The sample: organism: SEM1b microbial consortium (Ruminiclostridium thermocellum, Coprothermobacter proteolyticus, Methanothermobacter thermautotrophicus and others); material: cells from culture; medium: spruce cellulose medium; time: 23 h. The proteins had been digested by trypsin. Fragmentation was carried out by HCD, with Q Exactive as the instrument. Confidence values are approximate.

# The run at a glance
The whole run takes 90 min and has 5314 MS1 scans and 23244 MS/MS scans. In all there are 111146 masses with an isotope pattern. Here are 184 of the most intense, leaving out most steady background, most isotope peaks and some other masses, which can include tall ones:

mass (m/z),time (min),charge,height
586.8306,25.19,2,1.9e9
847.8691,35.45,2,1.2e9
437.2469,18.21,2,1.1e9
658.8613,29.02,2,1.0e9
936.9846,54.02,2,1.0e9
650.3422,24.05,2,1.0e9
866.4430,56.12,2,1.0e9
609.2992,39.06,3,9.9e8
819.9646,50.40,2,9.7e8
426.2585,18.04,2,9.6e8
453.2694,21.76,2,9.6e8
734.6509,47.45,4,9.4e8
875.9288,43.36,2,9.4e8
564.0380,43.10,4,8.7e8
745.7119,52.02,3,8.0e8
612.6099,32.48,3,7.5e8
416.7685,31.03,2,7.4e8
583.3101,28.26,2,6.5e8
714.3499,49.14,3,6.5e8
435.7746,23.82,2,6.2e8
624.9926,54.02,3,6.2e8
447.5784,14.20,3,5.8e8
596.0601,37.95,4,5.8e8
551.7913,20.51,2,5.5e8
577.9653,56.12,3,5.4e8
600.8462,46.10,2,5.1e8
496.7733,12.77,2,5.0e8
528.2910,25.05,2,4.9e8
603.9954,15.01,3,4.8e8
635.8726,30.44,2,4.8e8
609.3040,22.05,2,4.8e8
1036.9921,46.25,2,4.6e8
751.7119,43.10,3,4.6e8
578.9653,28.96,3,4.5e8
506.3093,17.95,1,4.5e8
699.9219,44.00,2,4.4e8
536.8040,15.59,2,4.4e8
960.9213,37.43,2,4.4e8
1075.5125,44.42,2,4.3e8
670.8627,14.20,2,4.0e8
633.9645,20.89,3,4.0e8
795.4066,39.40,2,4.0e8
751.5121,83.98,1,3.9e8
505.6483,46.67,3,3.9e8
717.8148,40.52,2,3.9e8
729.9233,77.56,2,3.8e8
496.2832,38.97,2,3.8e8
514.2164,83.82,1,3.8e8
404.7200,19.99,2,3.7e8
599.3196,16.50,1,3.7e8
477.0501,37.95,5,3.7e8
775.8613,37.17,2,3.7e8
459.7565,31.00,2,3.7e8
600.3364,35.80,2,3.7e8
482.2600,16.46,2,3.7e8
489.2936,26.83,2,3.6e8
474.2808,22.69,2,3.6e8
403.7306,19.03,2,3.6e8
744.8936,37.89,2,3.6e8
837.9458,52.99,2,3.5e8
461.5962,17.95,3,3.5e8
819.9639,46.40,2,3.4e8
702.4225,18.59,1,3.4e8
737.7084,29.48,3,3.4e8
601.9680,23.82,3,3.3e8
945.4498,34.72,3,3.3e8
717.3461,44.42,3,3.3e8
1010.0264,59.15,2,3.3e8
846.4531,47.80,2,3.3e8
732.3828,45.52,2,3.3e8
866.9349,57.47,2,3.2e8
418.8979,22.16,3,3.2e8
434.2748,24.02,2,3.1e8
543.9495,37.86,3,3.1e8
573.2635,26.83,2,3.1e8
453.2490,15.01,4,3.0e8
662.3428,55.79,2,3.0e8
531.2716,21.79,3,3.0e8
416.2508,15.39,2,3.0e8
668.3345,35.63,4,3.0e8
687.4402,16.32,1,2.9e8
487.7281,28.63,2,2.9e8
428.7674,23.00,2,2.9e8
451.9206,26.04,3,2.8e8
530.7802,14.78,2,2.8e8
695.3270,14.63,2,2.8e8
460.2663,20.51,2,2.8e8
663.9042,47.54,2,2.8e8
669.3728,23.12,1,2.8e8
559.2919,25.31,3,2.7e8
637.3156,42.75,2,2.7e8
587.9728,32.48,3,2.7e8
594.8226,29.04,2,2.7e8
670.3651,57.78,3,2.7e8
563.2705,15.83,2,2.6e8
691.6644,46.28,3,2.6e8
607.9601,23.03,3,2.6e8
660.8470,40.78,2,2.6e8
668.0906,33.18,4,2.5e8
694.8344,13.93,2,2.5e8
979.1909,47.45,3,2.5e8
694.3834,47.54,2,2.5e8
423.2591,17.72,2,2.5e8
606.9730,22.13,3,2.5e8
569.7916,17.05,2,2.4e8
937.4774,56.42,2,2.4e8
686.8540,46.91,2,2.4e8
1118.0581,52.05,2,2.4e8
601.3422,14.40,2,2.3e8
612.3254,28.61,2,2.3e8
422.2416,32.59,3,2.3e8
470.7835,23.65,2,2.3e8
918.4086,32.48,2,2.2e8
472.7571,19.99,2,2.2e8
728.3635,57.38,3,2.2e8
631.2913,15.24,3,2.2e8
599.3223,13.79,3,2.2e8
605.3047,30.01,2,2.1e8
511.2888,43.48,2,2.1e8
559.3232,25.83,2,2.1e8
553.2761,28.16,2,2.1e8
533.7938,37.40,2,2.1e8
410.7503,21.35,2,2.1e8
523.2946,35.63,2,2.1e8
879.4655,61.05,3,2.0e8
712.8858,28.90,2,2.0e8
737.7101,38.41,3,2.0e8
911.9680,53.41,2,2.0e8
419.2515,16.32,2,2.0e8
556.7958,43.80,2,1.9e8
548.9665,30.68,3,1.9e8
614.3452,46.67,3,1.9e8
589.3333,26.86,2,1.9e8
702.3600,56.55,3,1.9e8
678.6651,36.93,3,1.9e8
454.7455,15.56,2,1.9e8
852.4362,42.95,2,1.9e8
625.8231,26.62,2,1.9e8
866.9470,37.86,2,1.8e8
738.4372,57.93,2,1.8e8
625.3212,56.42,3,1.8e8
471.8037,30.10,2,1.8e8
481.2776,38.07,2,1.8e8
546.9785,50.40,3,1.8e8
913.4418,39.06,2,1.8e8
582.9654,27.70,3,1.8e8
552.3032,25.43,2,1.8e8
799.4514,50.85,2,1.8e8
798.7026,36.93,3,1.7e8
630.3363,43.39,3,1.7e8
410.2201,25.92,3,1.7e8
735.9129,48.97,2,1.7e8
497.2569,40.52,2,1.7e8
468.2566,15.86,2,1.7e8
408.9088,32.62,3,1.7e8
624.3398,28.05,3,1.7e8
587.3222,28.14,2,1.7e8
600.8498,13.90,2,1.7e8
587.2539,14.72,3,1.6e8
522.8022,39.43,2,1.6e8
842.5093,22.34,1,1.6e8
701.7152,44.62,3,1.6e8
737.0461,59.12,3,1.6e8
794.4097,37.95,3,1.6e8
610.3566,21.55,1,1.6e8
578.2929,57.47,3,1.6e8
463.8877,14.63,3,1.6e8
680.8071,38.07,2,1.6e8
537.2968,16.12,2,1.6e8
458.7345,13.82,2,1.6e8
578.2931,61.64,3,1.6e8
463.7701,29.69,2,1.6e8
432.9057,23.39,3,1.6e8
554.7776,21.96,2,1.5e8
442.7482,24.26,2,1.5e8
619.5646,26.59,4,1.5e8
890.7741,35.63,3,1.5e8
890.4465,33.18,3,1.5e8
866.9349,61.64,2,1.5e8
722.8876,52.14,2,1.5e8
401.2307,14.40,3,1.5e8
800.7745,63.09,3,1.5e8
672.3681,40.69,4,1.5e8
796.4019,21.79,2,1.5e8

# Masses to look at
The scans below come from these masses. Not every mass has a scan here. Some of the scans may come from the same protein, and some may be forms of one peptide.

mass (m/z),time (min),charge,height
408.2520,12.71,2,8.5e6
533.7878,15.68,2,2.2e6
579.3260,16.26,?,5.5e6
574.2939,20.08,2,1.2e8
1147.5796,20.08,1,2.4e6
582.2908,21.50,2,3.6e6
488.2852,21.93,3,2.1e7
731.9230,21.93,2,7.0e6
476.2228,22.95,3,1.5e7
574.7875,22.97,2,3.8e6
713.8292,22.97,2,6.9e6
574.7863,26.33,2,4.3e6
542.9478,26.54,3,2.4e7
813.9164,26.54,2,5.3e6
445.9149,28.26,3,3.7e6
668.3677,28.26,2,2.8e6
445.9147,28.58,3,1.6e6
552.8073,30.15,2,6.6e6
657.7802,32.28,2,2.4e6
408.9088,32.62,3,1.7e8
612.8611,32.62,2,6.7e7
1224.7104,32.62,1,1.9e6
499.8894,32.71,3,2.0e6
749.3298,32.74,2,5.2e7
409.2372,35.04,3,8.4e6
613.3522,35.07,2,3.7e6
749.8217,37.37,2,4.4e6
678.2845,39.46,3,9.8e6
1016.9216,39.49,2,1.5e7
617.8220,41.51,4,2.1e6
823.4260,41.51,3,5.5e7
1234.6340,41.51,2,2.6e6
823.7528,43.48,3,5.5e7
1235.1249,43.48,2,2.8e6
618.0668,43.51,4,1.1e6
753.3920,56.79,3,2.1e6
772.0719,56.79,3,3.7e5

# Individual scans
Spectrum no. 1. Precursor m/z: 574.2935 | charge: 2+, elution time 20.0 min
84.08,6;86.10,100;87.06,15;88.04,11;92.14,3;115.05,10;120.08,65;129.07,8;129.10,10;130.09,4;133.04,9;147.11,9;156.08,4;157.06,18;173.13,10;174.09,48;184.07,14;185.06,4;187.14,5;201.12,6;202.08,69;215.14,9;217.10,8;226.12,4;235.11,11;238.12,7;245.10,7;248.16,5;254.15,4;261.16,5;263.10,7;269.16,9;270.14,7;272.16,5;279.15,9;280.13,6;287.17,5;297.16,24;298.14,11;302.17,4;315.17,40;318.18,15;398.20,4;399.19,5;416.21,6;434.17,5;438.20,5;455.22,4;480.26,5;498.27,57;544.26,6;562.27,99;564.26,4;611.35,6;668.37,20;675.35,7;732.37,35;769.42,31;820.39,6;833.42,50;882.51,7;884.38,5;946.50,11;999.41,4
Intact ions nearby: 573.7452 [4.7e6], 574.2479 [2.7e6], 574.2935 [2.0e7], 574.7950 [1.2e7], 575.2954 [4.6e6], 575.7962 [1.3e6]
Peak labels: 86.10 = imm. L/I, 562.27 = y6, 202.08 = b2, 498.27 = y6-CH4SO, 833.42 = y9, 174.09 = a2, 315.17 = b3, 732.37 = y8, 769.42 = y9-CH4SO, 297.16 = b3-H2O, 668.37 = y8-CH4SO, 318.18 = y4, 87.06 = a1, 184.07 = b2-H2O, 946.50 = y10, 298.14 = b3-NH3, 129.10 = y1-H2O, 115.05 = internal-GG, 173.13 = internal-SL-CO, 215.14 = internal-LT, 147.11 = y1, 675.35 = y7, 882.51 = y10-CH4SO, 245.10 = internal-PM[+15.9949], 416.21 = b4, 201.12 = internal-SL, 611.35 = y7-CH4SO, 84.08 = imm. K-NH3, 187.14 = internal-LT-CO, 399.19 = b4-NH3, 272.16 = internal-LTG, 261.16 = y3, 287.17 = a3, 455.22 = b5-H2O, 254.15 = internal-LTG-H2O, 398.20 = b4-H2O, 130.09 = y1-NH3, 302.17 = internal-SLT, 185.06 = b2-NH3
What it could be:
#1 NSLTGLPM[+15.9949]GGGK	99%
Source protein: Glutamate dehydrogenase (Cthe_0374, A3DCD3, Acetivibrio thermocellus)

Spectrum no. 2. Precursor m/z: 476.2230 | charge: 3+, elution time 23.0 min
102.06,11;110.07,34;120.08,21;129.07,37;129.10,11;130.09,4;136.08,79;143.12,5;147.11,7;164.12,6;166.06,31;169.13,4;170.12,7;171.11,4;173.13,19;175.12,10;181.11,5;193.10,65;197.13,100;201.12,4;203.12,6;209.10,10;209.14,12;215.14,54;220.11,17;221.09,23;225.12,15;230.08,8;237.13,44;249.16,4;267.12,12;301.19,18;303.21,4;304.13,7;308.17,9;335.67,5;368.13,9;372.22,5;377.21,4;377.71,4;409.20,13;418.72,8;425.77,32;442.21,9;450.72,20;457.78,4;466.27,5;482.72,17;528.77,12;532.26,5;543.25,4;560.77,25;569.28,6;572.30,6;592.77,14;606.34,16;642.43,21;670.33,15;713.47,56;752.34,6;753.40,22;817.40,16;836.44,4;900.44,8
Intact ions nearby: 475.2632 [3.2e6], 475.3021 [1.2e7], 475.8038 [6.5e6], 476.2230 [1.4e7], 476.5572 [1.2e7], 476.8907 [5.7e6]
Peak labels: 136.08 = imm. Y, 215.14 = a2, 560.77 = y9-CH4SO 2+, 753.40 = y6-CH4SO, 120.08 = imm. F, 450.72 = y7-CH4SO 2+, 482.72 = y7 2+, 606.34 = y5-CH4SO, 817.40 = y6, 670.33 = y5, 225.12 = b2-H2O, 592.77 = y9 2+, 409.20 = y6 2+, 129.10 = y1-H2O, 102.06 = a1, 368.13 = internal-GYM[+15.9949], 900.44 = y7-CH4SO, 147.11 = y1, 466.27 = y3, 335.67 = y5 2+, 303.21 = y2, 130.09 = y1-NH3, 377.21 = y6-CH4SO 2+
What it could be:
#1 EIGYM[+15.9949]FGM[+15.9949]YRK	99%
Source protein: Glutamate dehydrogenase (Cthe_0374, A3DCD3, Acetivibrio thermocellus)

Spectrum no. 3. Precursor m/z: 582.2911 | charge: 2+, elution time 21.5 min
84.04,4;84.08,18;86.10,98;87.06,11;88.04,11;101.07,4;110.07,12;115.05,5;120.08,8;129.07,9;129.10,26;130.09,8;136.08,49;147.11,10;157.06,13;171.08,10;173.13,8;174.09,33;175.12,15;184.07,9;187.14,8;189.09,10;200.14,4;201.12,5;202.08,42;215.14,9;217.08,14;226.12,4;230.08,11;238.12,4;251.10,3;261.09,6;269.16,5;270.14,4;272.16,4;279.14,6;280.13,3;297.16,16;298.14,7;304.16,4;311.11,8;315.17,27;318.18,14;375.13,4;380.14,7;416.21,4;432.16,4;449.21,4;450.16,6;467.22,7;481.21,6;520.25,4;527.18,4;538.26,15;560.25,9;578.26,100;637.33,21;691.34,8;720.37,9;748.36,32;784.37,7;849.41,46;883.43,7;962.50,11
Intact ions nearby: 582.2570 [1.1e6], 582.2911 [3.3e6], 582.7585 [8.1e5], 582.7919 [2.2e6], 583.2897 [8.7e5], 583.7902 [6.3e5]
Relative to scan 1, this peptide measures about 16.00 Da heavier. Recurring here: that scan's b2, b3, b4, y1 and y4. Shifted by that mass: scan 1's y6 to 578.26, y7 to 691.34, y8 to 748.36, y9 to 849.41, y10 to 962.50.
Peak labels: 578.26 = y6, 86.10 = imm. L/I, 849.41 = y9, 202.08 = b2, 174.09 = a2, 748.36 = y8, 315.17 = b3, 129.10 = y1-H2O, 84.08 = imm. K-NH3, 297.16 = b3-H2O, 318.18 = y4, 87.06 = a1, 962.50 = y10, 147.11 = y1, 184.07 = b2-H2O, 215.14 = internal-LT, 691.34 = y7, 173.13 = internal-SL-CO, 130.09 = y1-NH3, 187.14 = internal-LT-CO, 298.14 = b3-NH3, 261.09 = internal-PM[+31.9898], 481.21 = y5, 115.05 = internal-GG, 201.12 = internal-SL, 375.13 = internal-PM[+31.9898]GG, 432.16 = internal-PM[+31.9898]GGG, 416.21 = b4, 272.16 = internal-LTG
What it could be:
#1 NSLTGLPM[+31.9898]GGGK	90%
Source protein: Glutamate dehydrogenase (Cthe_0374, A3DCD3, Acetivibrio thermocellus)

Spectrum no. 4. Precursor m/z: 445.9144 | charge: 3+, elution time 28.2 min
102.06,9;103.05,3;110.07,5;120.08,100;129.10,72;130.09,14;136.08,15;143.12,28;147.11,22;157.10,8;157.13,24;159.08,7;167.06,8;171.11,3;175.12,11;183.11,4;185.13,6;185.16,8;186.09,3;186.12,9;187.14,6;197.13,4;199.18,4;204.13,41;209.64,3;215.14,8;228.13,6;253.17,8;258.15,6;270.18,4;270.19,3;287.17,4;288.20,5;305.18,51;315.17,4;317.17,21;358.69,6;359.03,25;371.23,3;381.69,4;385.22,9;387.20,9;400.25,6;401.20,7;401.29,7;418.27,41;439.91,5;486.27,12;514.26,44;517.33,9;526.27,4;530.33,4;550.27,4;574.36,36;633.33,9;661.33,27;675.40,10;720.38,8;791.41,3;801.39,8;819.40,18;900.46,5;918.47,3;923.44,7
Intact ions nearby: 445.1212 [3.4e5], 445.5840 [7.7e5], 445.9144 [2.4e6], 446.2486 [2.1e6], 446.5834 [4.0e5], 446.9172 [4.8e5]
Peak labels: 120.08 = imm. F, 129.10 = y1-H2O, 305.18 = y3, 514.26 = b4, 204.13 = y2, 418.27 = y4, 574.36 = y6, 661.33 = b5, 147.11 = y1, 819.40 = b7, 130.09 = y1-NH3, 486.27 = a4, 675.40 = y7, 102.06 = imm. E, 186.12 = y2-H2O, 633.33 = a5, 517.33 = y5, 385.22 = b3, 801.39 = b7-H2O, 215.14 = internal-LT, 253.17 = b2-NH3, 157.10 = internal-GV, 401.20 = b7-H2O 2+, 159.08 = internal-TG, 400.25 = y4-H2O, 187.14 = internal-LT-CO, 258.15 = internal-TGV, 439.91 = precursor-H2O 3+, 900.46 = b8-H2O, 287.17 = y3-H2O, 270.18 = internal-GVL, 197.13 = internal-LT-H2O, 381.69 = b6 2+, 371.23 = internal-TGVL, 791.41 = a7, 918.47 = b8, 270.19 = b2, 209.64 = y4 2+
What it could be:
#1 IRN[+0.9840]EFTGVLTGK	99%
Source protein: Glutamate dehydrogenase (Cthe_0374, A3DCD3, Acetivibrio thermocellus)

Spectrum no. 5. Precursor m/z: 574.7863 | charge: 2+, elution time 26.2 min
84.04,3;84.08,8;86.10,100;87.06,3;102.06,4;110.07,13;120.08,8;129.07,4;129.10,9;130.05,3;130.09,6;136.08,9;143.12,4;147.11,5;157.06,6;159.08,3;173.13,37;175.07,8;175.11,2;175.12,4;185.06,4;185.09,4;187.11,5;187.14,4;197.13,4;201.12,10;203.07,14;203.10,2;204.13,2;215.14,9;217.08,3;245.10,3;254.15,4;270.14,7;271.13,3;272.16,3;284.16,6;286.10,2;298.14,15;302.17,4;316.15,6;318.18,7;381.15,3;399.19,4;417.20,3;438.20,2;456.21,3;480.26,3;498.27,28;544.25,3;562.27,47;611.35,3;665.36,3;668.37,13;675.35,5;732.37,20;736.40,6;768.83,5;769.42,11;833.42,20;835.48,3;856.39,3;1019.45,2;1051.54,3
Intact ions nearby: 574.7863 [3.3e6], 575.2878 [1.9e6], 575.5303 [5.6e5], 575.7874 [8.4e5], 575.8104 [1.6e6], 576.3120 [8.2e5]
Compared with scan 1, the neutral mass is about 0.99 Da heavier. The peaks in common include scan 1's y1, y4, y6, y7, y8 and y9. Moved by the same mass: scan 1's b2 to 203.07, b3 to 316.15, b4 to 417.20.
Peak labels: 86.10 = imm. L/I, 562.27 = y6, 173.13 = internal-SL-CO, 498.27 = y6-CH4SO, 732.37 = y8, 833.42 = y9, 298.14 = b3-H2O, 203.07 = b2, 668.37 = y8-CH4SO, 769.42 = y9-CH4SO, 201.12 = internal-SL, 129.10 = y1-H2O, 215.14 = internal-LT, 175.07 = a2, 84.08 = imm. K-NH3, 318.18 = y4, 316.15 = b3, 130.09 = y1-NH3, 284.16 = internal-SLT-H2O, 187.11 = y2-NH3, 147.11 = y1, 675.35 = y7, 187.14 = internal-LT-CO, 254.15 = internal-LTG-H2O, 302.17 = internal-SLT, 185.06 = b2-H2O, 399.19 = b4-H2O, 197.13 = internal-LT-H2O, 456.21 = b5-H2O, 272.16 = internal-LTG, 245.10 = internal-PM[+15.9949], 417.20 = b4, 159.08 = internal-TG, 611.35 = y7-CH4SO, 204.13 = y2
What it could be:
#1 N[+0.9840]SLTGLPM[+15.9949]GGGK	95%
Source protein: Glutamate dehydrogenase (Cthe_0374, A3DCD3, Acetivibrio thermocellus)

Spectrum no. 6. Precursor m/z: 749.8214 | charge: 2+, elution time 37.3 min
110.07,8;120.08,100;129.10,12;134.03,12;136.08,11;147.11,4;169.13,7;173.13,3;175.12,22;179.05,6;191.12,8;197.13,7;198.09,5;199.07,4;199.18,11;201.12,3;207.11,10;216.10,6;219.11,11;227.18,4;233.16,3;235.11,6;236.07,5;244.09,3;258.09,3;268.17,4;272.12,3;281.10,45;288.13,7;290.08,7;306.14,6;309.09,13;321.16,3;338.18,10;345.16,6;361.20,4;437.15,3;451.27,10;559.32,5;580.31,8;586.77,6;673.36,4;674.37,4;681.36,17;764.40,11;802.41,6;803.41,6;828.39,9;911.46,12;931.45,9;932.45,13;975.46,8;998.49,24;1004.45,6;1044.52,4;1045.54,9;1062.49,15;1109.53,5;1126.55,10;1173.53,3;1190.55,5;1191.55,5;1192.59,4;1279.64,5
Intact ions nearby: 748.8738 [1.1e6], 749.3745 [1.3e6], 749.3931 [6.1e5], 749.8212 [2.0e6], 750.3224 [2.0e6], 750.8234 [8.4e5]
Peak labels: nothing assigned
What it could be: not identified

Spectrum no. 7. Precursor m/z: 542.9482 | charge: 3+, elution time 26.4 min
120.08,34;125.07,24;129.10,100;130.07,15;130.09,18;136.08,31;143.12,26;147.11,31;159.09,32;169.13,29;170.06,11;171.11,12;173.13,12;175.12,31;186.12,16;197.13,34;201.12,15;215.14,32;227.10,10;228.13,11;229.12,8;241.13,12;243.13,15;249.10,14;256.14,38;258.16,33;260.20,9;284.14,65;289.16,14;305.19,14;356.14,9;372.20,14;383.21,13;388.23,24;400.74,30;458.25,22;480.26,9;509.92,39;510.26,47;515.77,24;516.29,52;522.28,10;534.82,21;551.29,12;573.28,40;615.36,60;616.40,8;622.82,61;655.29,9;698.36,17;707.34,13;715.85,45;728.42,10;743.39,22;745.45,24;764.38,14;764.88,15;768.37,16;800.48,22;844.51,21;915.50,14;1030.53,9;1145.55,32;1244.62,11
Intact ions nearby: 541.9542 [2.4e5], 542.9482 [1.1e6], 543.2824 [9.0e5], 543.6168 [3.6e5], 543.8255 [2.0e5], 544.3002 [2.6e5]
Peak labels: 284.14 = internal-PW, 622.82 = y11 2+, 615.36 = y5, 516.29 = y4, 510.26 = y13 3+ isotope, 715.85 = y12 2+, 573.28 = y10 2+, 509.92 = y13 3+, 256.14 = internal-PW-CO, 197.13 = b2, 159.09 = imm. W, 1145.55 = y10, 175.12 = y1, 400.74 = y7 2+, 169.13 = a2, 515.77 = y9 2+, 388.23 = y3, 458.25 = y8 2+, 800.48 = y7, 186.12 = internal-GK, 764.88 = y13 2+ isotope, 915.50 = y8, 764.38 = y13 2+, 289.16 = y2, 383.21 = b3, 707.34 = y12-NH3 2+, 1244.62 = y11, 228.13 = internal-VQ, 1030.53 = y9
What it could be:
#1 VPWVDDN[+0.9840]GKVQVNR	99%
Source protein: Glutamate dehydrogenase (Cthe_0374, A3DCD3, Acetivibrio thermocellus)

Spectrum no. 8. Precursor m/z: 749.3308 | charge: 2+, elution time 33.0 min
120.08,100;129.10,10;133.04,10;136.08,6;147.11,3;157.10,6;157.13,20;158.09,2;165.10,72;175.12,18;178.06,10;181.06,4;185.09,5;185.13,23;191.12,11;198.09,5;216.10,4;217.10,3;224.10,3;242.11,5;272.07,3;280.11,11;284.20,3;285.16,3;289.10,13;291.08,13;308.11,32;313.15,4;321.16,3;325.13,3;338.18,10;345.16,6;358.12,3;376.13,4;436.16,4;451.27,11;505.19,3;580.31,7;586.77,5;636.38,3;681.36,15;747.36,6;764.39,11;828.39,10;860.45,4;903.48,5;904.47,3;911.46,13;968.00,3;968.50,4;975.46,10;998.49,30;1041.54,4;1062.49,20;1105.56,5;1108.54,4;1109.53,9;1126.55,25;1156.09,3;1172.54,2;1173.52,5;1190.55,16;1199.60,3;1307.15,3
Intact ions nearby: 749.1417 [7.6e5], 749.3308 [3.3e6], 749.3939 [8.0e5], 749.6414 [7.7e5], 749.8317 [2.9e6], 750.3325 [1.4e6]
Peak labels: 120.08 = imm. F, 308.11 = b2, 998.49 = y8-CH4SO, 1126.55 = y9-CH4SO, 1062.49 = y8, 175.12 = y1, 1190.55 = y9, 681.36 = y5, 911.46 = y7-CH4SO, 289.10 = internal-C[+57.0215]Q, 451.27 = y3, 280.11 = a2, 764.39 = y6-CH4SO, 828.39 = y6, 975.46 = y7, 338.18 = y2, 133.04 = imm. C(cam), 580.31 = y4, 136.08 = imm. Y, 198.09 = internal-QS-H2O, 586.77 = y9-H2O 2+, 1173.52 = y9-NH3, 436.16 = b3, 216.10 = internal-QS, 376.13 = internal-C[+57.0215]QS, 358.12 = internal-C[+57.0215]QS-H2O, 321.16 = y2-NH3, 505.19 = b4-H2O, 158.09 = y1-NH3, 1172.54 = y9-H2O
What it could be:
#1 FC[+57.0215]QSFM[+15.9949]TELYR	99%
Source protein: Glutamate dehydrogenase (Cthe_0374, A3DCD3, Acetivibrio thermocellus)

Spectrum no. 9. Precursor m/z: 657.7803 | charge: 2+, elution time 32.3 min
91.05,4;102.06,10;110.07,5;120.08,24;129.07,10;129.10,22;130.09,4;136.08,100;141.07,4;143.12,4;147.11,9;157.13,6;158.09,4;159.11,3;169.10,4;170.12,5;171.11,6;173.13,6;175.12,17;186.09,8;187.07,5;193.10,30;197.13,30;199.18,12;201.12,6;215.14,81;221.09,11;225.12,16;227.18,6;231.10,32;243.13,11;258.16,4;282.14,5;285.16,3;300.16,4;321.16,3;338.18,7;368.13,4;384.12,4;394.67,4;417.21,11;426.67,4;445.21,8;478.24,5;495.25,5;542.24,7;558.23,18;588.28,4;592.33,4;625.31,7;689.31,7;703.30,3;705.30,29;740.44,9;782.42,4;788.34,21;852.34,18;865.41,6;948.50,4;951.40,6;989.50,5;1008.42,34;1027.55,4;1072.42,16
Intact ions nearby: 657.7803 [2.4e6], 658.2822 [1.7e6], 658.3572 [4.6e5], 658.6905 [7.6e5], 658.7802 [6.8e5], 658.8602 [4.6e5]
Relative to scan 2, the neutral mass is about 112.10 Da lighter. Moved by the same mass, divided by the ion's charge: that scan's y5 to 558.23 (y4 here), y6 to 705.30 (y5 here), y7 2+ to 426.67 (y6 2+ here).
Peak labels: 136.08 = imm. Y, 215.14 = a2, 1008.42 = y8-CH4SO, 193.10 = internal-GY-CO, 705.30 = y5, 120.08 = imm. F, 788.34 = y6-CH4SO, 558.23 = y4, 852.34 = y6, 175.12 = y1, 1072.42 = y8, 225.12 = b2-H2O, 221.09 = internal-GY, 243.13 = b2, 102.06 = a1, 445.21 = b4-H2O, 338.18 = y2, 171.11 = internal-IG, 951.40 = y7-CH4SO, 282.14 = b3-H2O, 368.13 = internal-GYM[+15.9949], 143.12 = internal-IG-CO, 300.16 = b3, 426.67 = y6 2+, 384.12 = internal-GM[+31.9898]Y, 394.67 = y6-CH4SO 2+, 158.09 = y1-NH3, 321.16 = y2-NH3
What it could be:
#1 EIGYM[+15.9949]FGM[+31.9898]YR	85%
#2 another sequence or form	15%
Source protein: Glutamate dehydrogenase (Cthe_0374, A3DCD3, Acetivibrio thermocellus)

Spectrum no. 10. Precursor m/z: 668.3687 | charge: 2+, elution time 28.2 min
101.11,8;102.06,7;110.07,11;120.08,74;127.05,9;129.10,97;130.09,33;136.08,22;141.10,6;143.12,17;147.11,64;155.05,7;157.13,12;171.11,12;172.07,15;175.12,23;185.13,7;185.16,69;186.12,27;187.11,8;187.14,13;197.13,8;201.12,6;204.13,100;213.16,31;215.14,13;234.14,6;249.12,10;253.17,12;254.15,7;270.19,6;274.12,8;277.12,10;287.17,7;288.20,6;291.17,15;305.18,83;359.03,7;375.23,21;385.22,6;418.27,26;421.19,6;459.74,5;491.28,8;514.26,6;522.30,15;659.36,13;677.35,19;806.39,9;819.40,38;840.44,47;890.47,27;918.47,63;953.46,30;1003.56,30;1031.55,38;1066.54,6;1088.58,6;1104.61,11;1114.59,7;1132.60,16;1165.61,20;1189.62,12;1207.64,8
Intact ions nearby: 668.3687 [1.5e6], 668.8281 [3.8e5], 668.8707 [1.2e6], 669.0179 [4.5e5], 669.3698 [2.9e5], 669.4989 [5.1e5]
Same neutral mass as scan 4, in a different charge state and at about the same time. Shared peaks include that scan's b3, b4, b7, b8, y1, y2, y3 and y4.
Peak labels: 204.13 = y2, 129.10 = y1-H2O, 305.18 = y3, 120.08 = imm. F, 185.16 = internal-VL-CO, 147.11 = y1, 918.47 = b8, 1031.55 = b9, 819.40 = b7, 130.09 = y1-NH3, 213.16 = internal-VL, 1003.56 = a9, 186.12 = y2-H2O, 890.47 = a8, 418.27 = y4, 1132.60 = b10, 187.14 = internal-LT-CO, 659.36 = precursor-H2O 2+, 215.14 = internal-LT, 1189.62 = b11, 253.17 = b2-NH3, 1104.61 = a10, 249.12 = internal-FT, 277.12 = internal-EF, 101.11 = imm. K, 197.13 = internal-LT-H2O, 187.11 = y2-NH3, 102.06 = imm. E, 1114.59 = b10-H2O, 287.17 = y3-H2O, 270.19 = b2, 514.26 = b4, 385.22 = b3, 1066.54 = y10, 459.74 = b8 2+
What it could be:
#1 IRN[+0.9840]EFTGVLTGK	99%
Source protein: Glutamate dehydrogenase (Cthe_0374, A3DCD3, Acetivibrio thermocellus)

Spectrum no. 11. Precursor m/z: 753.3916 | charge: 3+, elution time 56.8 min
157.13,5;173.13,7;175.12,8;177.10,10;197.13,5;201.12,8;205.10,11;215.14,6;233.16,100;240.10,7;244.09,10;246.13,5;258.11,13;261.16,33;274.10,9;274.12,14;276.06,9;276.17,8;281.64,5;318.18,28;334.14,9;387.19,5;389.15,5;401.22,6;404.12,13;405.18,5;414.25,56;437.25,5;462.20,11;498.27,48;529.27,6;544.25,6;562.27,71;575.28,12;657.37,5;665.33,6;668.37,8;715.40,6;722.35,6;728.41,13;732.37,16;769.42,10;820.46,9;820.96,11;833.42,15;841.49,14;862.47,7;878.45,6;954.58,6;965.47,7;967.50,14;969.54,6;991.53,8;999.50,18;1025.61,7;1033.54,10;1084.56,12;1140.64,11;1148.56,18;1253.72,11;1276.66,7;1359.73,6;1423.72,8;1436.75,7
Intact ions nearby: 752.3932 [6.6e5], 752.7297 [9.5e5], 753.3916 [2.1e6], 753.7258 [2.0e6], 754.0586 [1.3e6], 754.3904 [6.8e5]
Compared with scan 5, this peptide measures about 1109.59 Da heavier. Recurring here: scan 5's y6, y8 and y9.
Peak labels: 233.16 = a2, 562.27 = y6, 498.27 = y6-CH4SO, 261.16 = b2, 318.18 = b3, 999.50 = b18 2+, 1148.56 = y12, 732.37 = y8, 833.42 = y9, 258.11 = internal-EQ, 1084.56 = y12-CH4SO, 462.20 = internal-GFEQ, 205.10 = internal-GF, 1033.54 = y11, 769.42 = y9-CH4SO, 177.10 = internal-GF-CO, 334.14 = internal-GFE, 668.37 = y8-CH4SO, 276.17 = internal-FK, 201.12 = internal-SL, 1423.72 = y14, 173.13 = internal-SL-CO, 240.10 = internal-EQ-H2O, 965.47 = b8-NH3, 1276.66 = y13, 969.54 = y11-CH4SO, 722.35 = b6, 401.22 = y5-CH4SO, 1359.73 = y14-CH4SO, 215.14 = internal-LT, 197.13 = internal-LT-H2O, 281.64 = y6 2+, 405.18 = internal-FEQ
What it could be:
#1 FLGFEQIFKN[+0.9840]SLTGLPM[+15.9949]GGGK	95%
Source protein: Glutamate dehydrogenase (Cthe_0374, A3DCD3, Acetivibrio thermocellus)

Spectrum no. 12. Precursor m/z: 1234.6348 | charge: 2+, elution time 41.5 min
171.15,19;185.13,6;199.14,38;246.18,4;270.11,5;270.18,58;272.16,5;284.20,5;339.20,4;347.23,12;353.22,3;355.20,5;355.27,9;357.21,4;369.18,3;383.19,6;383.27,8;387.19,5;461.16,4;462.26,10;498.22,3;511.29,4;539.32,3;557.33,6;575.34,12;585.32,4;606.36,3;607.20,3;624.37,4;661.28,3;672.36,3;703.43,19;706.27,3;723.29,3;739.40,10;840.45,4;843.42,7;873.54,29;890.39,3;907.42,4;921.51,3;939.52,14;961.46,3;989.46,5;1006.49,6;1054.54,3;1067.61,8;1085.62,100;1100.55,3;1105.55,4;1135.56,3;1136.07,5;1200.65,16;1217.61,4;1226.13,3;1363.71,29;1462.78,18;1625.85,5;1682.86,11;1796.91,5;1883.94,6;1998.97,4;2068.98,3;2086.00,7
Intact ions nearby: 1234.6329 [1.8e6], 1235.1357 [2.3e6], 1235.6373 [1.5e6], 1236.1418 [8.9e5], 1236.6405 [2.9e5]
Peak labels: 1085.62 = y10, 270.18 = b3, 199.14 = b2, 873.54 = y8, 1363.71 = y12, 171.15 = a2, 703.43 = y6, 1462.78 = y13, 1200.65 = y11, 575.34 = y5, 347.23 = y3, 1682.86 = y15, 462.26 = y4, 355.27 = a4, 1067.61 = y10-H2O, 383.27 = b4, 2086.00 = y19, 843.42 = b9, 383.19 = internal-PDGI, 557.33 = y5-H2O, 1006.49 = b10, 185.13 = internal-AL, 1883.94 = y17, 1796.91 = y16, 1625.85 = y14, 989.46 = b10-NH3, 387.19 = internal-ALSD, 270.11 = internal-PDG, 284.20 = internal-VAL, 272.16 = internal-ALS, 1136.07 = y21 2+ isotope, 357.21 = internal-KLD, 1998.97 = y18, 511.29 = internal-PDGIK, 624.37 = internal-PDGIKL, 585.32 = b6, 246.18 = y2, 1105.55 = b11, 2068.98 = y19-NH3, 672.36 = b7, 1135.56 = y21 2+, 1226.13 = precursor-NH3 2+
What it could be:
#1 VVALSDSNGYVYDPDGIKLDTVK	99%
Source protein: Glutamate dehydrogenase (Cthe_0374, A3DCD3, Acetivibrio thermocellus)

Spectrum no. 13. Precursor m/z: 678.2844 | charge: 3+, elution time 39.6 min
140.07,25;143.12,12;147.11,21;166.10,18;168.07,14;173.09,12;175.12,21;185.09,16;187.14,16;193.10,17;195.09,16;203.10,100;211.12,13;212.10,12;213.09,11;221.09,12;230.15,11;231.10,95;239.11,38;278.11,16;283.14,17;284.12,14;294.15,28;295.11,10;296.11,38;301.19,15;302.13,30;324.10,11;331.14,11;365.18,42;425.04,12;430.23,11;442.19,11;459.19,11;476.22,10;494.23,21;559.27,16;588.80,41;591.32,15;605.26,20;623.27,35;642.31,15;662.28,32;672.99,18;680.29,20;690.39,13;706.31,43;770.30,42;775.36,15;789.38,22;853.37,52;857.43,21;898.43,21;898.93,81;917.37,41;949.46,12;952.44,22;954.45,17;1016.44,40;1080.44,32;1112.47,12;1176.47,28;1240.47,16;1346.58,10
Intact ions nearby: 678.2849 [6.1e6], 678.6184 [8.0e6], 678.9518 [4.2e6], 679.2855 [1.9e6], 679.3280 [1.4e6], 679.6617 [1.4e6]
Peak labels: 203.10 = a2, 231.10 = b2, 853.37 = y7-CH4SO, 706.31 = y6-CH4SO, 770.30 = y6, 365.18 = y3, 917.37 = y7, 1016.44 = y8-CH4SO, 296.11 = internal-C[+57.0215]Y-CO, 623.27 = b6, 662.28 = b7-H2O, 1080.44 = y8, 302.13 = b3, 294.15 = y2, 1176.47 = y9-CH4SO, 147.11 = y1, 494.23 = y4, 605.26 = b6-H2O, 680.29 = b7, 193.10 = internal-GY-CO, 1240.47 = y9, 559.27 = y5-CH4SO, 278.11 = internal-GYG, 301.19 = y3-CH4SO, 775.36 = b8-H2O, 284.12 = b3-H2O, 173.09 = internal-AT, 221.09 = internal-GY, 230.15 = y2-CH4SO, 213.09 = b2-H2O, 430.23 = y4-CH4SO, 324.10 = internal-C[+57.0215]Y, 459.19 = y7 2+, 442.19 = b5-H2O, 331.14 = internal-GLC[+57.0215], 295.11 = internal-FM[+15.9949], 476.22 = y4-H2O, 1346.58 = y11-CH4SO
What it could be:
#1 TEATGYGLC[+57.0215]YFM[+15.9949]EEAM[+15.9949]K	99%
Source protein: Glutamate dehydrogenase (Cthe_0374, A3DCD3, Acetivibrio thermocellus)

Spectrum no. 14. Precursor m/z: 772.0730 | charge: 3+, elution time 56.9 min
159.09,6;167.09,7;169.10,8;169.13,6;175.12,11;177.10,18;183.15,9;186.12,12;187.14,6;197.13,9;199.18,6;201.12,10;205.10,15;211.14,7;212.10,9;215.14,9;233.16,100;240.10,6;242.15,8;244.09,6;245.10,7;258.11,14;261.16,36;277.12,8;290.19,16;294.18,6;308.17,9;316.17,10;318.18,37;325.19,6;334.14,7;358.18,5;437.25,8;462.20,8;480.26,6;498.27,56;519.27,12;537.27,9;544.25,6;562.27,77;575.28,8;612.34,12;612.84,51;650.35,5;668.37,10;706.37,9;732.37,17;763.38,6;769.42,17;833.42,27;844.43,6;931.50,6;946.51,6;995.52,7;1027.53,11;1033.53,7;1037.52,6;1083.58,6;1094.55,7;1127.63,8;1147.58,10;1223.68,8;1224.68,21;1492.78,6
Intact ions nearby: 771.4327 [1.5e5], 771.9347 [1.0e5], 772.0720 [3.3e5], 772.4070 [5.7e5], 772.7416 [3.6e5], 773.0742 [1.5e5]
Peak labels: 233.16 = a2, 562.27 = y6, 498.27 = y6-CH4SO, 318.18 = b3, 261.16 = b2, 833.42 = y9, 732.37 = y8, 769.42 = y9-CH4SO, 290.19 = a3, 186.12 = y2-H2O, 1027.53 = b18 2+, 1147.58 = y12, 668.37 = y8-CH4SO, 462.20 = internal-GFEQ, 1033.53 = y11, 334.14 = internal-GFE, 946.51 = y10, 1083.58 = y12-CH4SO, 358.18 = y8-NH3 2+
What it could be:
#1 FLGFEQIFK[+57.0215]NSLTGLPM[+15.9949]GGGK	30%
#2 another sequence or form	70%
Source protein: Glutamate dehydrogenase (Cthe_0374, A3DCD3, Acetivibrio thermocellus), if the peptide is right

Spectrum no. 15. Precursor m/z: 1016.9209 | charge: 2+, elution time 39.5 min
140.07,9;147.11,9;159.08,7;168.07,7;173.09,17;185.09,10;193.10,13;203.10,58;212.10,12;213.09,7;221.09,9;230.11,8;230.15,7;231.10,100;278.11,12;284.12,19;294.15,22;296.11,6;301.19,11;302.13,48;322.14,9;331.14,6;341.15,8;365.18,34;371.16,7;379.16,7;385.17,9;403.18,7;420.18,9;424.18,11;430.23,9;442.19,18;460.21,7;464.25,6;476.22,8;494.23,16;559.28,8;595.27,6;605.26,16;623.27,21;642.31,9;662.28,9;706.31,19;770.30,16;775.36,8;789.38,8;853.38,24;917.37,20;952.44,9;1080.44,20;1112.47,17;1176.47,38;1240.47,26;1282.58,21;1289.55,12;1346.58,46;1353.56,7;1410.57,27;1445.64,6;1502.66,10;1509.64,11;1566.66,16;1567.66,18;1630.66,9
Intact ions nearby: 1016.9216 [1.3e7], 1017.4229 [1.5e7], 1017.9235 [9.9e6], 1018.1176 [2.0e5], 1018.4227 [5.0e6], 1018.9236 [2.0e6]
The same neutral mass as scan 13, at another charge and at about the same time. Shared peaks include scan 13's y1, y2, y3, y4, y6, y7, y8 and y9.
Peak labels: 231.10 = b2, 203.10 = a2, 302.13 = b3, 1346.58 = y11-CH4SO, 1176.47 = y9-CH4SO, 365.18 = y3, 1410.57 = b12, 1240.47 = y9, 853.38 = y7-CH4SO, 294.15 = y2, 623.27 = b6, 1080.44 = y8, 917.37 = y7, 284.12 = b3-H2O, 706.31 = y6-CH4SO, 442.19 = b5-H2O, 1567.66 = y13-CH4SO isotope, 173.09 = internal-AT, 1566.66 = y13-CH4SO, 770.30 = y6, 494.23 = y4, 605.26 = b6-H2O, 193.10 = internal-GY-CO, 1289.55 = y10-CH4SO, 212.10 = internal-ATG-H2O, 278.11 = internal-GYG, 301.19 = y3-CH4SO, 1509.64 = y12-CH4SO, 221.09 = internal-GY, 1630.66 = y13, 322.14 = internal-TGY, 662.28 = b7-H2O, 430.23 = y4-CH4SO, 147.11 = y1, 385.17 = b4-H2O, 230.11 = internal-ATG, 775.36 = b8-H2O, 476.22 = y4-H2O, 559.28 = y5-CH4SO, 379.16 = internal-TGYG, 460.21 = b5, 159.08 = internal-TG, 230.15 = y2-CH4SO, 403.18 = b4, 213.09 = b2-H2O, 1353.56 = y10, 331.14 = internal-GLC[+57.0215], 595.27 = a6
What it could be:
#1 TEATGYGLC[+57.0215]YFM[+15.9949]EEAM[+15.9949]K	99%
Source protein: Glutamate dehydrogenase (Cthe_0374, A3DCD3, Acetivibrio thermocellus)

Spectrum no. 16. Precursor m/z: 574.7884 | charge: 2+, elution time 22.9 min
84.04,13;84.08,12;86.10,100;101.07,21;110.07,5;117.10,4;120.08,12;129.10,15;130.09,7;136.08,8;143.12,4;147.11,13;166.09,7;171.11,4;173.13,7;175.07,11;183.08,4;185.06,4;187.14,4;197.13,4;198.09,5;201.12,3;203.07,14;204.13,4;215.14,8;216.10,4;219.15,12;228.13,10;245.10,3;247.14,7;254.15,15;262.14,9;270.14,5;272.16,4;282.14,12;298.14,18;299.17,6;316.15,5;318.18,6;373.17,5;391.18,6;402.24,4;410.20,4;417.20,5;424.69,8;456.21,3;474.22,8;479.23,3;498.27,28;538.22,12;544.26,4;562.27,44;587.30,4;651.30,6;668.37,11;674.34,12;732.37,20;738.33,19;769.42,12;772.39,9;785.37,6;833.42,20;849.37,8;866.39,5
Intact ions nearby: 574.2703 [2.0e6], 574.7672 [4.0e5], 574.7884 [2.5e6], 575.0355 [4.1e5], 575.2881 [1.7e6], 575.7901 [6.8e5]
Same precursor as scan 5, but 3 min earlier. Shared peaks include scan 5's b3, b4, y1, y2, y4, y6, y8 and y9.
Peak labels: 86.10 = imm. L/I, 562.27 = y6, 498.27 = y6-CH4SO, 732.37 = y8, 833.42 = y9, 298.14 = b3-H2O, 254.15 = internal-LTG-H2O, 129.10 = y1-H2O, 203.07 = b2, 147.11 = y1, 769.42 = y9-CH4SO, 84.08 = imm. K-NH3, 175.07 = a2, 668.37 = y8-CH4SO, 474.22 = b5, 215.14 = internal-LT, 130.09 = y1-NH3, 173.13 = internal-SL-CO, 318.18 = y4, 417.20 = b4, 316.15 = b3, 204.13 = y2, 185.06 = b2-H2O, 187.14 = internal-LT-CO, 587.30 = b6, 272.16 = internal-LTG, 197.13 = internal-LT-H2O, 143.12 = internal-GL-CO, 171.11 = internal-GL, 456.21 = b5-H2O, 201.12 = internal-SL, 245.10 = internal-PM[+15.9949]
What it could be:
#1 N[+0.9840]SLTGLPM[+15.9949]GGGK	95%
Source protein: Glutamate dehydrogenase (Cthe_0374, A3DCD3, Acetivibrio thermocellus)

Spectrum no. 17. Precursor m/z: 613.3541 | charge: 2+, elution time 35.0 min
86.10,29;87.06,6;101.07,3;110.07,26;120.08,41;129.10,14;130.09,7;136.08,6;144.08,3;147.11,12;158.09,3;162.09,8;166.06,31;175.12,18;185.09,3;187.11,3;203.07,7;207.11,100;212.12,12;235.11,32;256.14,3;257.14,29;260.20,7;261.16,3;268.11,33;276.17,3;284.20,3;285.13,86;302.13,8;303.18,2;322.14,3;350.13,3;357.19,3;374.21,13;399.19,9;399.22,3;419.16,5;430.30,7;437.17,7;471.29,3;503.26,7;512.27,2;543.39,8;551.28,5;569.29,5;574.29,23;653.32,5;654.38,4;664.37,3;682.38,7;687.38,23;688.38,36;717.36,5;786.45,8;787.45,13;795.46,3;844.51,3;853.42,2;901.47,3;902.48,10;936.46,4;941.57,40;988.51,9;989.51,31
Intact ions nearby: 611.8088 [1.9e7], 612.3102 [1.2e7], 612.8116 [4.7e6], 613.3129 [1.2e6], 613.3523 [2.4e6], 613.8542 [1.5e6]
Peak labels: 285.13 = b2, 120.08 = imm. F, 941.57 = y9, 86.10 = imm. L/I, 257.14 = a2, 110.07 = imm. H, 129.10 = y1-H2O, 147.11 = y1, 399.19 = internal-PSVN[+0.9840], 543.39 = y5, 302.13 = internal-SVN[+0.9840], 130.09 = y1-NH3, 260.20 = y2, 430.30 = y4, 569.29 = internal-PSVN[+0.9840]LG, 399.22 = internal-N[+0.9840]LGI, 471.29 = y9 2+, 284.20 = internal-LGI, 844.51 = y8, 853.42 = b8, 512.27 = internal-PSVN[+0.9840]L
What it could be:
#1 FHPSVN[+0.9840]LGIIK	95%
Source protein: Glutamate dehydrogenase (Cthe_0374, A3DCD3, Acetivibrio thermocellus)

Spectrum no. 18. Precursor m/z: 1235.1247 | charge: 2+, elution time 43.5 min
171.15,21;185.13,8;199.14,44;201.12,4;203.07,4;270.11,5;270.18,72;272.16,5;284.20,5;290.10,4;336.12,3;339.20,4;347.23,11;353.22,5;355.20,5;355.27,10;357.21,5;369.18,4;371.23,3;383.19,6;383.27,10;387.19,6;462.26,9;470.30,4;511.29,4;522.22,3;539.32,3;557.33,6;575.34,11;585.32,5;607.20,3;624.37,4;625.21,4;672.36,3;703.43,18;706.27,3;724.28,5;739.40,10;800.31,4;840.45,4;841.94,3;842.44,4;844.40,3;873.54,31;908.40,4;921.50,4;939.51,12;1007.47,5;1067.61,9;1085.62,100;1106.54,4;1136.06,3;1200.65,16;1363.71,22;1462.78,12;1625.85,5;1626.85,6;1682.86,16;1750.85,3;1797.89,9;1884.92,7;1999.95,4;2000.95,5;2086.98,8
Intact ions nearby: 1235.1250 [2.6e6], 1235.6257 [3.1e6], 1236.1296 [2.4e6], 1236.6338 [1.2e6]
Relative to scan 12, this peptide measures about 0.98 Da heavier. Recurring here: scan 12's y6, y8, y10, y11, y12, y13, y14 and y15. Moved by the same mass: scan 12's b9 to 844.40, b10 to 1007.47, b11 to 1106.54, y16 to 1797.89, y17 to 1884.92.
Peak labels: 1085.62 = y10, 270.18 = b3, 199.14 = b2, 873.54 = y8, 1363.71 = y12, 171.15 = a2, 703.43 = y6, 1682.86 = y15, 1200.65 = y11, 1462.78 = y13, 575.34 = y5, 347.23 = y3, 355.27 = a4, 383.27 = b4, 1797.89 = y16, 462.26 = y4, 1067.61 = y10-H2O, 2086.98 = y19, 185.13 = internal-AL, 1884.92 = y17, 557.33 = y5-H2O, 387.19 = internal-ALSD, 1626.85 = y14 isotope, 383.19 = internal-PDGI, 284.20 = internal-VAL, 1625.85 = y14, 1007.47 = b10, 2000.95 = y18 isotope, 357.21 = internal-KLD, 270.11 = internal-PDG, 585.32 = b6, 272.16 = internal-ALS, 624.37 = internal-PDGIKL, 511.29 = internal-PDGIK, 470.30 = b5, 842.44 = y15 2+ isotope, 1106.54 = b11, 203.07 = internal-SD, 290.10 = internal-SDS, 201.12 = internal-LS, 1999.95 = y18, 672.36 = b7, 844.40 = b9, 336.12 = internal-N[+0.9840]GY, 841.94 = y15 2+, 1136.06 = y21 2+, 371.23 = internal-VALS
What it could be:
#1 VVALSDSN[+0.9840]GYVYDPDGIKLDTVK	99%
Source protein: Glutamate dehydrogenase (Cthe_0374, A3DCD3, Acetivibrio thermocellus)

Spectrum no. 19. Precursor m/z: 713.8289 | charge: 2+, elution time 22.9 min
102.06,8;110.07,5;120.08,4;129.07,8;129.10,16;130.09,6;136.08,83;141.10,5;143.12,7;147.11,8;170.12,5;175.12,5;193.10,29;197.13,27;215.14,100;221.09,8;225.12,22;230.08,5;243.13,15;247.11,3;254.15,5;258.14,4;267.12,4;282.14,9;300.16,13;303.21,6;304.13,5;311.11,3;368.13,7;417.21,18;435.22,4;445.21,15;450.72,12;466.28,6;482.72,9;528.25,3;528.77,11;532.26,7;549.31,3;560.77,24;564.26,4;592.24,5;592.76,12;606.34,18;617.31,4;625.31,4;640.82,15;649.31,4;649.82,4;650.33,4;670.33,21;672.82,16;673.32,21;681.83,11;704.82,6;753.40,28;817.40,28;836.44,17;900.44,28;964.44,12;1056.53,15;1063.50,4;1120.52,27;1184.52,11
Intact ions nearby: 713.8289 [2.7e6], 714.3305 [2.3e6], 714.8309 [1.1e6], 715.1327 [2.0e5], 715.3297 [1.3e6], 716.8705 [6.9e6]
Same neutral mass as scan 2, at another charge and at about the same time. Shared peaks include that scan's y1, y2, y3, y5, y6, y7 2+ and y9 2+.
Peak labels: 215.14 = a2, 136.08 = imm. Y, 193.10 = internal-GY-CO, 817.40 = y6, 900.44 = y7-CH4SO, 753.40 = y6-CH4SO, 1120.52 = y9-CH4SO, 560.77 = y9-CH4SO 2+, 225.12 = b2-H2O, 670.33 = y5, 606.34 = y5-CH4SO, 129.10 = y1-H2O, 243.13 = b2, 445.21 = b4-H2O, 300.16 = b3, 592.76 = y9 2+, 450.72 = y7-CH4SO 2+, 964.44 = y7, 1184.52 = y9, 681.83 = precursor-CH4SO 2+, 282.14 = b3-H2O, 482.72 = y7 2+, 221.09 = internal-GY, 102.06 = a1, 147.11 = y1, 532.26 = y8-CH4SO 2+, 368.13 = internal-GYM[+15.9949], 704.82 = precursor-H2O 2+, 466.28 = y3, 130.09 = y1-NH3, 303.21 = y2, 592.24 = b5-H2O, 120.08 = imm. F, 564.26 = y8 2+, 1063.50 = y8-CH4SO, 617.31 = y10-CH4SO 2+, 649.31 = y10 2+, 311.11 = internal-YM[+15.9949], 549.31 = y4-CH4SO
What it could be:
#1 EIGYM[+15.9949]FGM[+15.9949]YRK	99%
Source protein: Glutamate dehydrogenase (Cthe_0374, A3DCD3, Acetivibrio thermocellus)

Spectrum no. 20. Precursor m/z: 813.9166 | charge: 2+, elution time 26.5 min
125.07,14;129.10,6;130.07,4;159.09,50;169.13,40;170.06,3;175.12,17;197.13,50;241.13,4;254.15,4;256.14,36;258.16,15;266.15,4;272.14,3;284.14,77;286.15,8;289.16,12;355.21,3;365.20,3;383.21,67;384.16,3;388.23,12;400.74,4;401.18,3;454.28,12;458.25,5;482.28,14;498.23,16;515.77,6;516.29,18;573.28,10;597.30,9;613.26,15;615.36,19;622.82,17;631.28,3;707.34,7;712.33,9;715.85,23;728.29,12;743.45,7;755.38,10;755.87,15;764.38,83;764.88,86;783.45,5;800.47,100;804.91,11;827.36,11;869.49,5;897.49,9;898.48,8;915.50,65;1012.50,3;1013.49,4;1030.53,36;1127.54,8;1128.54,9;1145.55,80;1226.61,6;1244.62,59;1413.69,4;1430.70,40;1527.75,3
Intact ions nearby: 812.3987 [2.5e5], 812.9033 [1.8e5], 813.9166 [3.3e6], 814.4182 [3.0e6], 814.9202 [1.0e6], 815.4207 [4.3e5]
Same neutral mass as scan 7, at another charge and at about the same time. Shared peaks include scan 7's y9, y9 2+, y10, y10 2+, y11, y11 2+, y12 2+ and y13 2+.
Peak labels: 800.47 = y7, 764.88 = y13 2+ isotope, 764.38 = y13 2+, 1145.55 = y10, 284.14 = internal-PW, 383.21 = b3, 915.50 = y8, 1244.62 = y11, 197.13 = b2, 159.09 = imm. W, 169.13 = a2, 1430.70 = y12, 1030.53 = y9, 256.14 = internal-PW-CO, 715.85 = y12 2+, 615.36 = y5, 516.29 = y4, 622.82 = y11 2+, 175.12 = y1, 498.23 = internal-PWVD, 613.26 = internal-PWVDD, 755.87 = y13-NH3 2+, 258.16 = internal-WV-CO, 482.28 = b4, 289.16 = y2, 728.29 = internal-PWVDDN[+0.9840], 454.28 = a4, 388.23 = y3, 804.91 = precursor-H2O 2+, 827.36 = b7, 573.28 = y10 2+, 755.38 = y13-H2O 2+, 597.30 = b5, 1128.54 = y10-NH3, 712.33 = b6, 1127.54 = y10-H2O, 286.15 = internal-WV, 898.48 = y8-NH3, 707.34 = y12-NH3 2+, 743.45 = y6, 515.77 = y9 2+, 1226.61 = y11-H2O, 783.45 = y7-NH3, 458.25 = y8 2+, 400.74 = y7 2+, 1413.69 = y12-NH3, 401.18 = internal-WVD, 365.20 = b3-H2O, 355.21 = a3, 1527.75 = y13, 272.14 = y2-NH3
What it could be:
#1 VPWVDDN[+0.9840]GKVQVNR	99%
Source protein: Glutamate dehydrogenase (Cthe_0374, A3DCD3, Acetivibrio thermocellus)

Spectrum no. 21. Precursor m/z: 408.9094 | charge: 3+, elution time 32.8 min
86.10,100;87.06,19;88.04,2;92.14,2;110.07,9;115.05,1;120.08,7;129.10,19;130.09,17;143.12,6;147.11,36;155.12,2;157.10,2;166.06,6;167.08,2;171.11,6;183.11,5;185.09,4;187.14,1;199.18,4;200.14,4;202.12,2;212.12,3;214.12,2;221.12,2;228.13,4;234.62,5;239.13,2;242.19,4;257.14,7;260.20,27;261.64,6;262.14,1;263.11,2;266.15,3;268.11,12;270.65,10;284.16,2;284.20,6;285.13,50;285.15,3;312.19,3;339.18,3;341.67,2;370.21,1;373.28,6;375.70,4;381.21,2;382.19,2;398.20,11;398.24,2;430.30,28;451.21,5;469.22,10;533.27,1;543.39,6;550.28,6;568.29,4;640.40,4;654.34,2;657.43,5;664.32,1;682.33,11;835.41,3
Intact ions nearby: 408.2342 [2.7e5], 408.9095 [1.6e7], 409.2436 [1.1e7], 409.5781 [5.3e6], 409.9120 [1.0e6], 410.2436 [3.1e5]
Compared with scan 17, the neutral mass is about 0.99 Da lighter. The peaks in common include that scan's b2, y1, y2, y4 and y5.
Peak labels: 86.10 = imm. L/I, 285.13 = b2, 147.11 = y1, 430.30 = y4, 260.20 = y2, 87.06 = imm. N, 129.10 = y1-H2O, 130.09 = y1-NH3, 398.20 = internal-PSVN, 682.33 = b6, 469.22 = b4, 110.07 = imm. H, 257.14 = a2, 120.08 = imm. F, 373.28 = y3, 284.20 = internal-LGI, 171.11 = internal-LG, 143.12 = internal-LG-CO, 550.28 = b5-H2O, 543.39 = y5, 451.21 = b4-H2O, 657.43 = y6, 242.19 = y2-H2O, 200.14 = internal-NL-CO, 568.29 = b5, 640.40 = y6-NH3, 228.13 = internal-NL, 185.09 = internal-PS, 835.41 = b8-NH3, 285.15 = internal-NLG, 266.15 = internal-PSV-H2O, 284.16 = internal-PSV, 157.10 = internal-PS-CO, 167.08 = internal-PS-H2O, 341.67 = b6 2+, 654.34 = a6, 398.24 = internal-NLGI, 382.19 = b3, 214.12 = internal-VN, 187.14 = y3 2+, 664.32 = b6-H2O
What it could be:
#1 FHPSVNLGIIK	99%
Source protein: Glutamate dehydrogenase (Cthe_0374, A3DCD3, Acetivibrio thermocellus)

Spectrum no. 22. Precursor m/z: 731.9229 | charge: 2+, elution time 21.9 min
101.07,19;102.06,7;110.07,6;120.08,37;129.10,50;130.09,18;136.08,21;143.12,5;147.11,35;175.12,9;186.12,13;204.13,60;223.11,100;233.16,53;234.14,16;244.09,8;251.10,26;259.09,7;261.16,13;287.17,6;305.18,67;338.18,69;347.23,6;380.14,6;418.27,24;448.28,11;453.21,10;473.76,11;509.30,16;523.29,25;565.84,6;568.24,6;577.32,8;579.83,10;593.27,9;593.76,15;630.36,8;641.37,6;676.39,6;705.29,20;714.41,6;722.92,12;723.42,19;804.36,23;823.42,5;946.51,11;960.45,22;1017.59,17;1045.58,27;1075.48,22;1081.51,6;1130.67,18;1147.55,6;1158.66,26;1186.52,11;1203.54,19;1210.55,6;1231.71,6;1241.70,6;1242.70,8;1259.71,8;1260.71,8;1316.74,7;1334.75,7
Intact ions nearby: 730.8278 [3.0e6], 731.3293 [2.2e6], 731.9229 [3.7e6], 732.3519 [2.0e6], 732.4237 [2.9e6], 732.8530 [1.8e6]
Compared with scan 10, this peptide measures about 127.11 Da heavier. The peaks in common include scan 10's y1, y2, y3 and y4. Moved by the same mass, divided by the ion's charge: that scan's b4 to 641.37 (b5 here), b7 to 946.51 (b8 here), b8 to 1045.58 (b9 here), b8 2+ to 523.29 (b9 2+ here), b9 to 1158.66 (b10 here).
Peak labels: 305.18 = y3, 204.13 = y2, 129.10 = y1-H2O, 120.08 = imm. F, 147.11 = y1, 1045.58 = b9, 1158.66 = b10, 523.29 = b9 2+, 418.27 = y4, 723.42 = precursor-NH3 2+, 130.09 = y1-NH3, 1130.67 = a10, 1017.59 = a9, 186.12 = y2-H2O, 722.92 = precursor-H2O 2+, 473.76 = b8 2+, 946.51 = b8, 579.83 = b10 2+, 630.36 = b11 2+, 1260.71 = b11 isotope, 1242.70 = b11-H2O isotope, 1259.71 = b11, 102.06 = imm. E, 1316.74 = b12, 1334.75 = y12, 641.37 = b5, 1241.70 = b11-H2O, 287.17 = y3-H2O, 1231.71 = a11
What it could be:
#1 KIRNEFTGVLTGK	99%
Source protein: Glutamate dehydrogenase (Cthe_0374, A3DCD3, Acetivibrio thermocellus)

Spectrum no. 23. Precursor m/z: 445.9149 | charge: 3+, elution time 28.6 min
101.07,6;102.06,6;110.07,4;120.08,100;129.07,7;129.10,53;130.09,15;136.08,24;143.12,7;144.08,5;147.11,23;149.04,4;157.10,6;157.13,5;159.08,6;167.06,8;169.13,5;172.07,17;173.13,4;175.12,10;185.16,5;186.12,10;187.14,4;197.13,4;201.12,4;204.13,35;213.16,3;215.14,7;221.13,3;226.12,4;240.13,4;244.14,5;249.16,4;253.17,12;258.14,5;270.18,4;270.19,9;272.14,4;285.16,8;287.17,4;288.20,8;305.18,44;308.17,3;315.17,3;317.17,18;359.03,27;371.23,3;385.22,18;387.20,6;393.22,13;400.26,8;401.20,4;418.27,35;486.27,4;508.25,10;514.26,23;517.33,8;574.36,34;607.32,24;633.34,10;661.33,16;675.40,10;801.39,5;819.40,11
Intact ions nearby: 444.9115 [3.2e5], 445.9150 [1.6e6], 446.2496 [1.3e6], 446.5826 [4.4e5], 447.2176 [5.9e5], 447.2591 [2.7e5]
The same neutral mass as scan 10, in a different charge state and at about the same time. Recurring here: scan 10's b2, b3, b4, b7, y1, y2, y3 and y4.
Peak labels: 120.08 = imm. F, 129.10 = y1-H2O, 305.18 = y3, 204.13 = y2, 418.27 = y4, 574.36 = y6, 147.11 = y1, 514.26 = b4, 385.22 = b3, 661.33 = b5, 130.09 = y1-NH3, 253.17 = b2-NH3, 819.40 = b7, 186.12 = y2-H2O, 675.40 = y7, 633.34 = a5, 270.19 = b2, 517.33 = y5, 400.26 = y4-H2O, 215.14 = internal-LT, 102.06 = imm. E, 159.08 = internal-TG, 157.10 = internal-GV, 801.39 = b7-H2O, 185.16 = internal-VL-CO, 258.14 = internal-TGV, 187.14 = internal-LT-CO, 272.14 = internal-RN[+0.9840], 240.13 = internal-TGV-H2O, 401.20 = b7-H2O 2+, 287.17 = y3-H2O, 270.18 = internal-GVL, 197.13 = internal-LT-H2O, 201.12 = y4-NH3 2+, 486.27 = a4, 371.23 = internal-TGVL, 213.16 = internal-VL
What it could be:
#1 IRN[+0.9840]EFTGVLTGK	99%
Source protein: Glutamate dehydrogenase (Cthe_0374, A3DCD3, Acetivibrio thermocellus)

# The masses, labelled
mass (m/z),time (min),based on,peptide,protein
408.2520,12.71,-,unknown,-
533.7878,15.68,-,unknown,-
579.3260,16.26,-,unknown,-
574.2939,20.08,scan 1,NSLTGLPM[+15.9949]GGGK,Glutamate dehydrogenase (A3DCD3)
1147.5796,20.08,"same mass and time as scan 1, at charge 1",NSLTGLPM[+15.9949]GGGK,Glutamate dehydrogenase (A3DCD3)
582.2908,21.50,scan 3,NSLTGLPM[+31.9898]GGGK,Glutamate dehydrogenase (A3DCD3)
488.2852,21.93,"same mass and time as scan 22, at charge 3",KIRNEFTGVLTGK,Glutamate dehydrogenase (A3DCD3)
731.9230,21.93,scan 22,KIRNEFTGVLTGK,Glutamate dehydrogenase (A3DCD3)
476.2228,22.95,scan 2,EIGYM[+15.9949]FGM[+15.9949]YRK,Glutamate dehydrogenase (A3DCD3)
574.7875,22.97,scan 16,N[+0.9840]SLTGLPM[+15.9949]GGGK,Glutamate dehydrogenase (A3DCD3)
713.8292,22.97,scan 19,EIGYM[+15.9949]FGM[+15.9949]YRK,Glutamate dehydrogenase (A3DCD3)
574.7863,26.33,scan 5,N[+0.9840]SLTGLPM[+15.9949]GGGK,Glutamate dehydrogenase (A3DCD3)
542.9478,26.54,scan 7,VPWVDDN[+0.9840]GKVQVNR,Glutamate dehydrogenase (A3DCD3)
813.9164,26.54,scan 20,VPWVDDN[+0.9840]GKVQVNR,Glutamate dehydrogenase (A3DCD3)
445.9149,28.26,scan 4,IRN[+0.9840]EFTGVLTGK,Glutamate dehydrogenase (A3DCD3)
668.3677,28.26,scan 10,IRN[+0.9840]EFTGVLTGK,Glutamate dehydrogenase (A3DCD3)
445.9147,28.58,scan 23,IRN[+0.9840]EFTGVLTGK,Glutamate dehydrogenase (A3DCD3)
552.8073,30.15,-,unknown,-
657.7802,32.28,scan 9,EIGYM[+15.9949]FGM[+31.9898]YR,Glutamate dehydrogenase (A3DCD3)
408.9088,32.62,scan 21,FHPSVNLGIIK,Glutamate dehydrogenase (A3DCD3)
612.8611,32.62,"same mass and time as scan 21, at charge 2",FHPSVNLGIIK,Glutamate dehydrogenase (A3DCD3)
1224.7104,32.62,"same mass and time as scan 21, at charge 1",FHPSVNLGIIK,Glutamate dehydrogenase (A3DCD3)
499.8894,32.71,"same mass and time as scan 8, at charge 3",FC[+57.0215]QSFM[+15.9949]TELYR,Glutamate dehydrogenase (A3DCD3)
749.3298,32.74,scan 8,FC[+57.0215]QSFM[+15.9949]TELYR,Glutamate dehydrogenase (A3DCD3)
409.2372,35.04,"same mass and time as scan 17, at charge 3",FHPSVN[+0.9840]LGIIK,Glutamate dehydrogenase (A3DCD3)
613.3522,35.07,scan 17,FHPSVN[+0.9840]LGIIK,Glutamate dehydrogenase (A3DCD3)
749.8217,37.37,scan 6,unknown,-
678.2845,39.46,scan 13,TEATGYGLC[+57.0215]YFM[+15.9949]EEAM[+15.9949]K,Glutamate dehydrogenase (A3DCD3)
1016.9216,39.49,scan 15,TEATGYGLC[+57.0215]YFM[+15.9949]EEAM[+15.9949]K,Glutamate dehydrogenase (A3DCD3)
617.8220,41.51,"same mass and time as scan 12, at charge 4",VVALSDSNGYVYDPDGIKLDTVK,Glutamate dehydrogenase (A3DCD3)
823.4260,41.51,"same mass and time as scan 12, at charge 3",VVALSDSNGYVYDPDGIKLDTVK,Glutamate dehydrogenase (A3DCD3)
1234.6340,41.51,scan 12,VVALSDSNGYVYDPDGIKLDTVK,Glutamate dehydrogenase (A3DCD3)
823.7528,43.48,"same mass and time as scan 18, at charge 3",VVALSDSN[+0.9840]GYVYDPDGIKLDTVK,Glutamate dehydrogenase (A3DCD3)
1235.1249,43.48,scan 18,VVALSDSN[+0.9840]GYVYDPDGIKLDTVK,Glutamate dehydrogenase (A3DCD3)
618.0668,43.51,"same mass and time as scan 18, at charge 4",VVALSDSN[+0.9840]GYVYDPDGIKLDTVK,Glutamate dehydrogenase (A3DCD3)
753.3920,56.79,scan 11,FLGFEQIFKN[+0.9840]SLTGLPM[+15.9949]GGGK,Glutamate dehydrogenase (A3DCD3)
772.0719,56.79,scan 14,FLGFEQIFK[+57.0215]NSLTGLPM[+15.9949]GGGK (only a guess),"Glutamate dehydrogenase (A3DCD3), if the peptide is right"

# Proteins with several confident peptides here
- Scans 1, 2, 3, 4, 5, 7, 8, 9, 10, 11, 12, 13, 15, 16, 17, 18, 19, 20, 21, 22 and 23: 11 peptides of Glutamate dehydrogenase (Cthe_0374, A3DCD3, Acetivibrio thermocellus). These scans cover residues 62-75, 94-125, 143-153, 172-194, 205-221 and 256-278 of its 444 residues. Scan 14 may belong here too.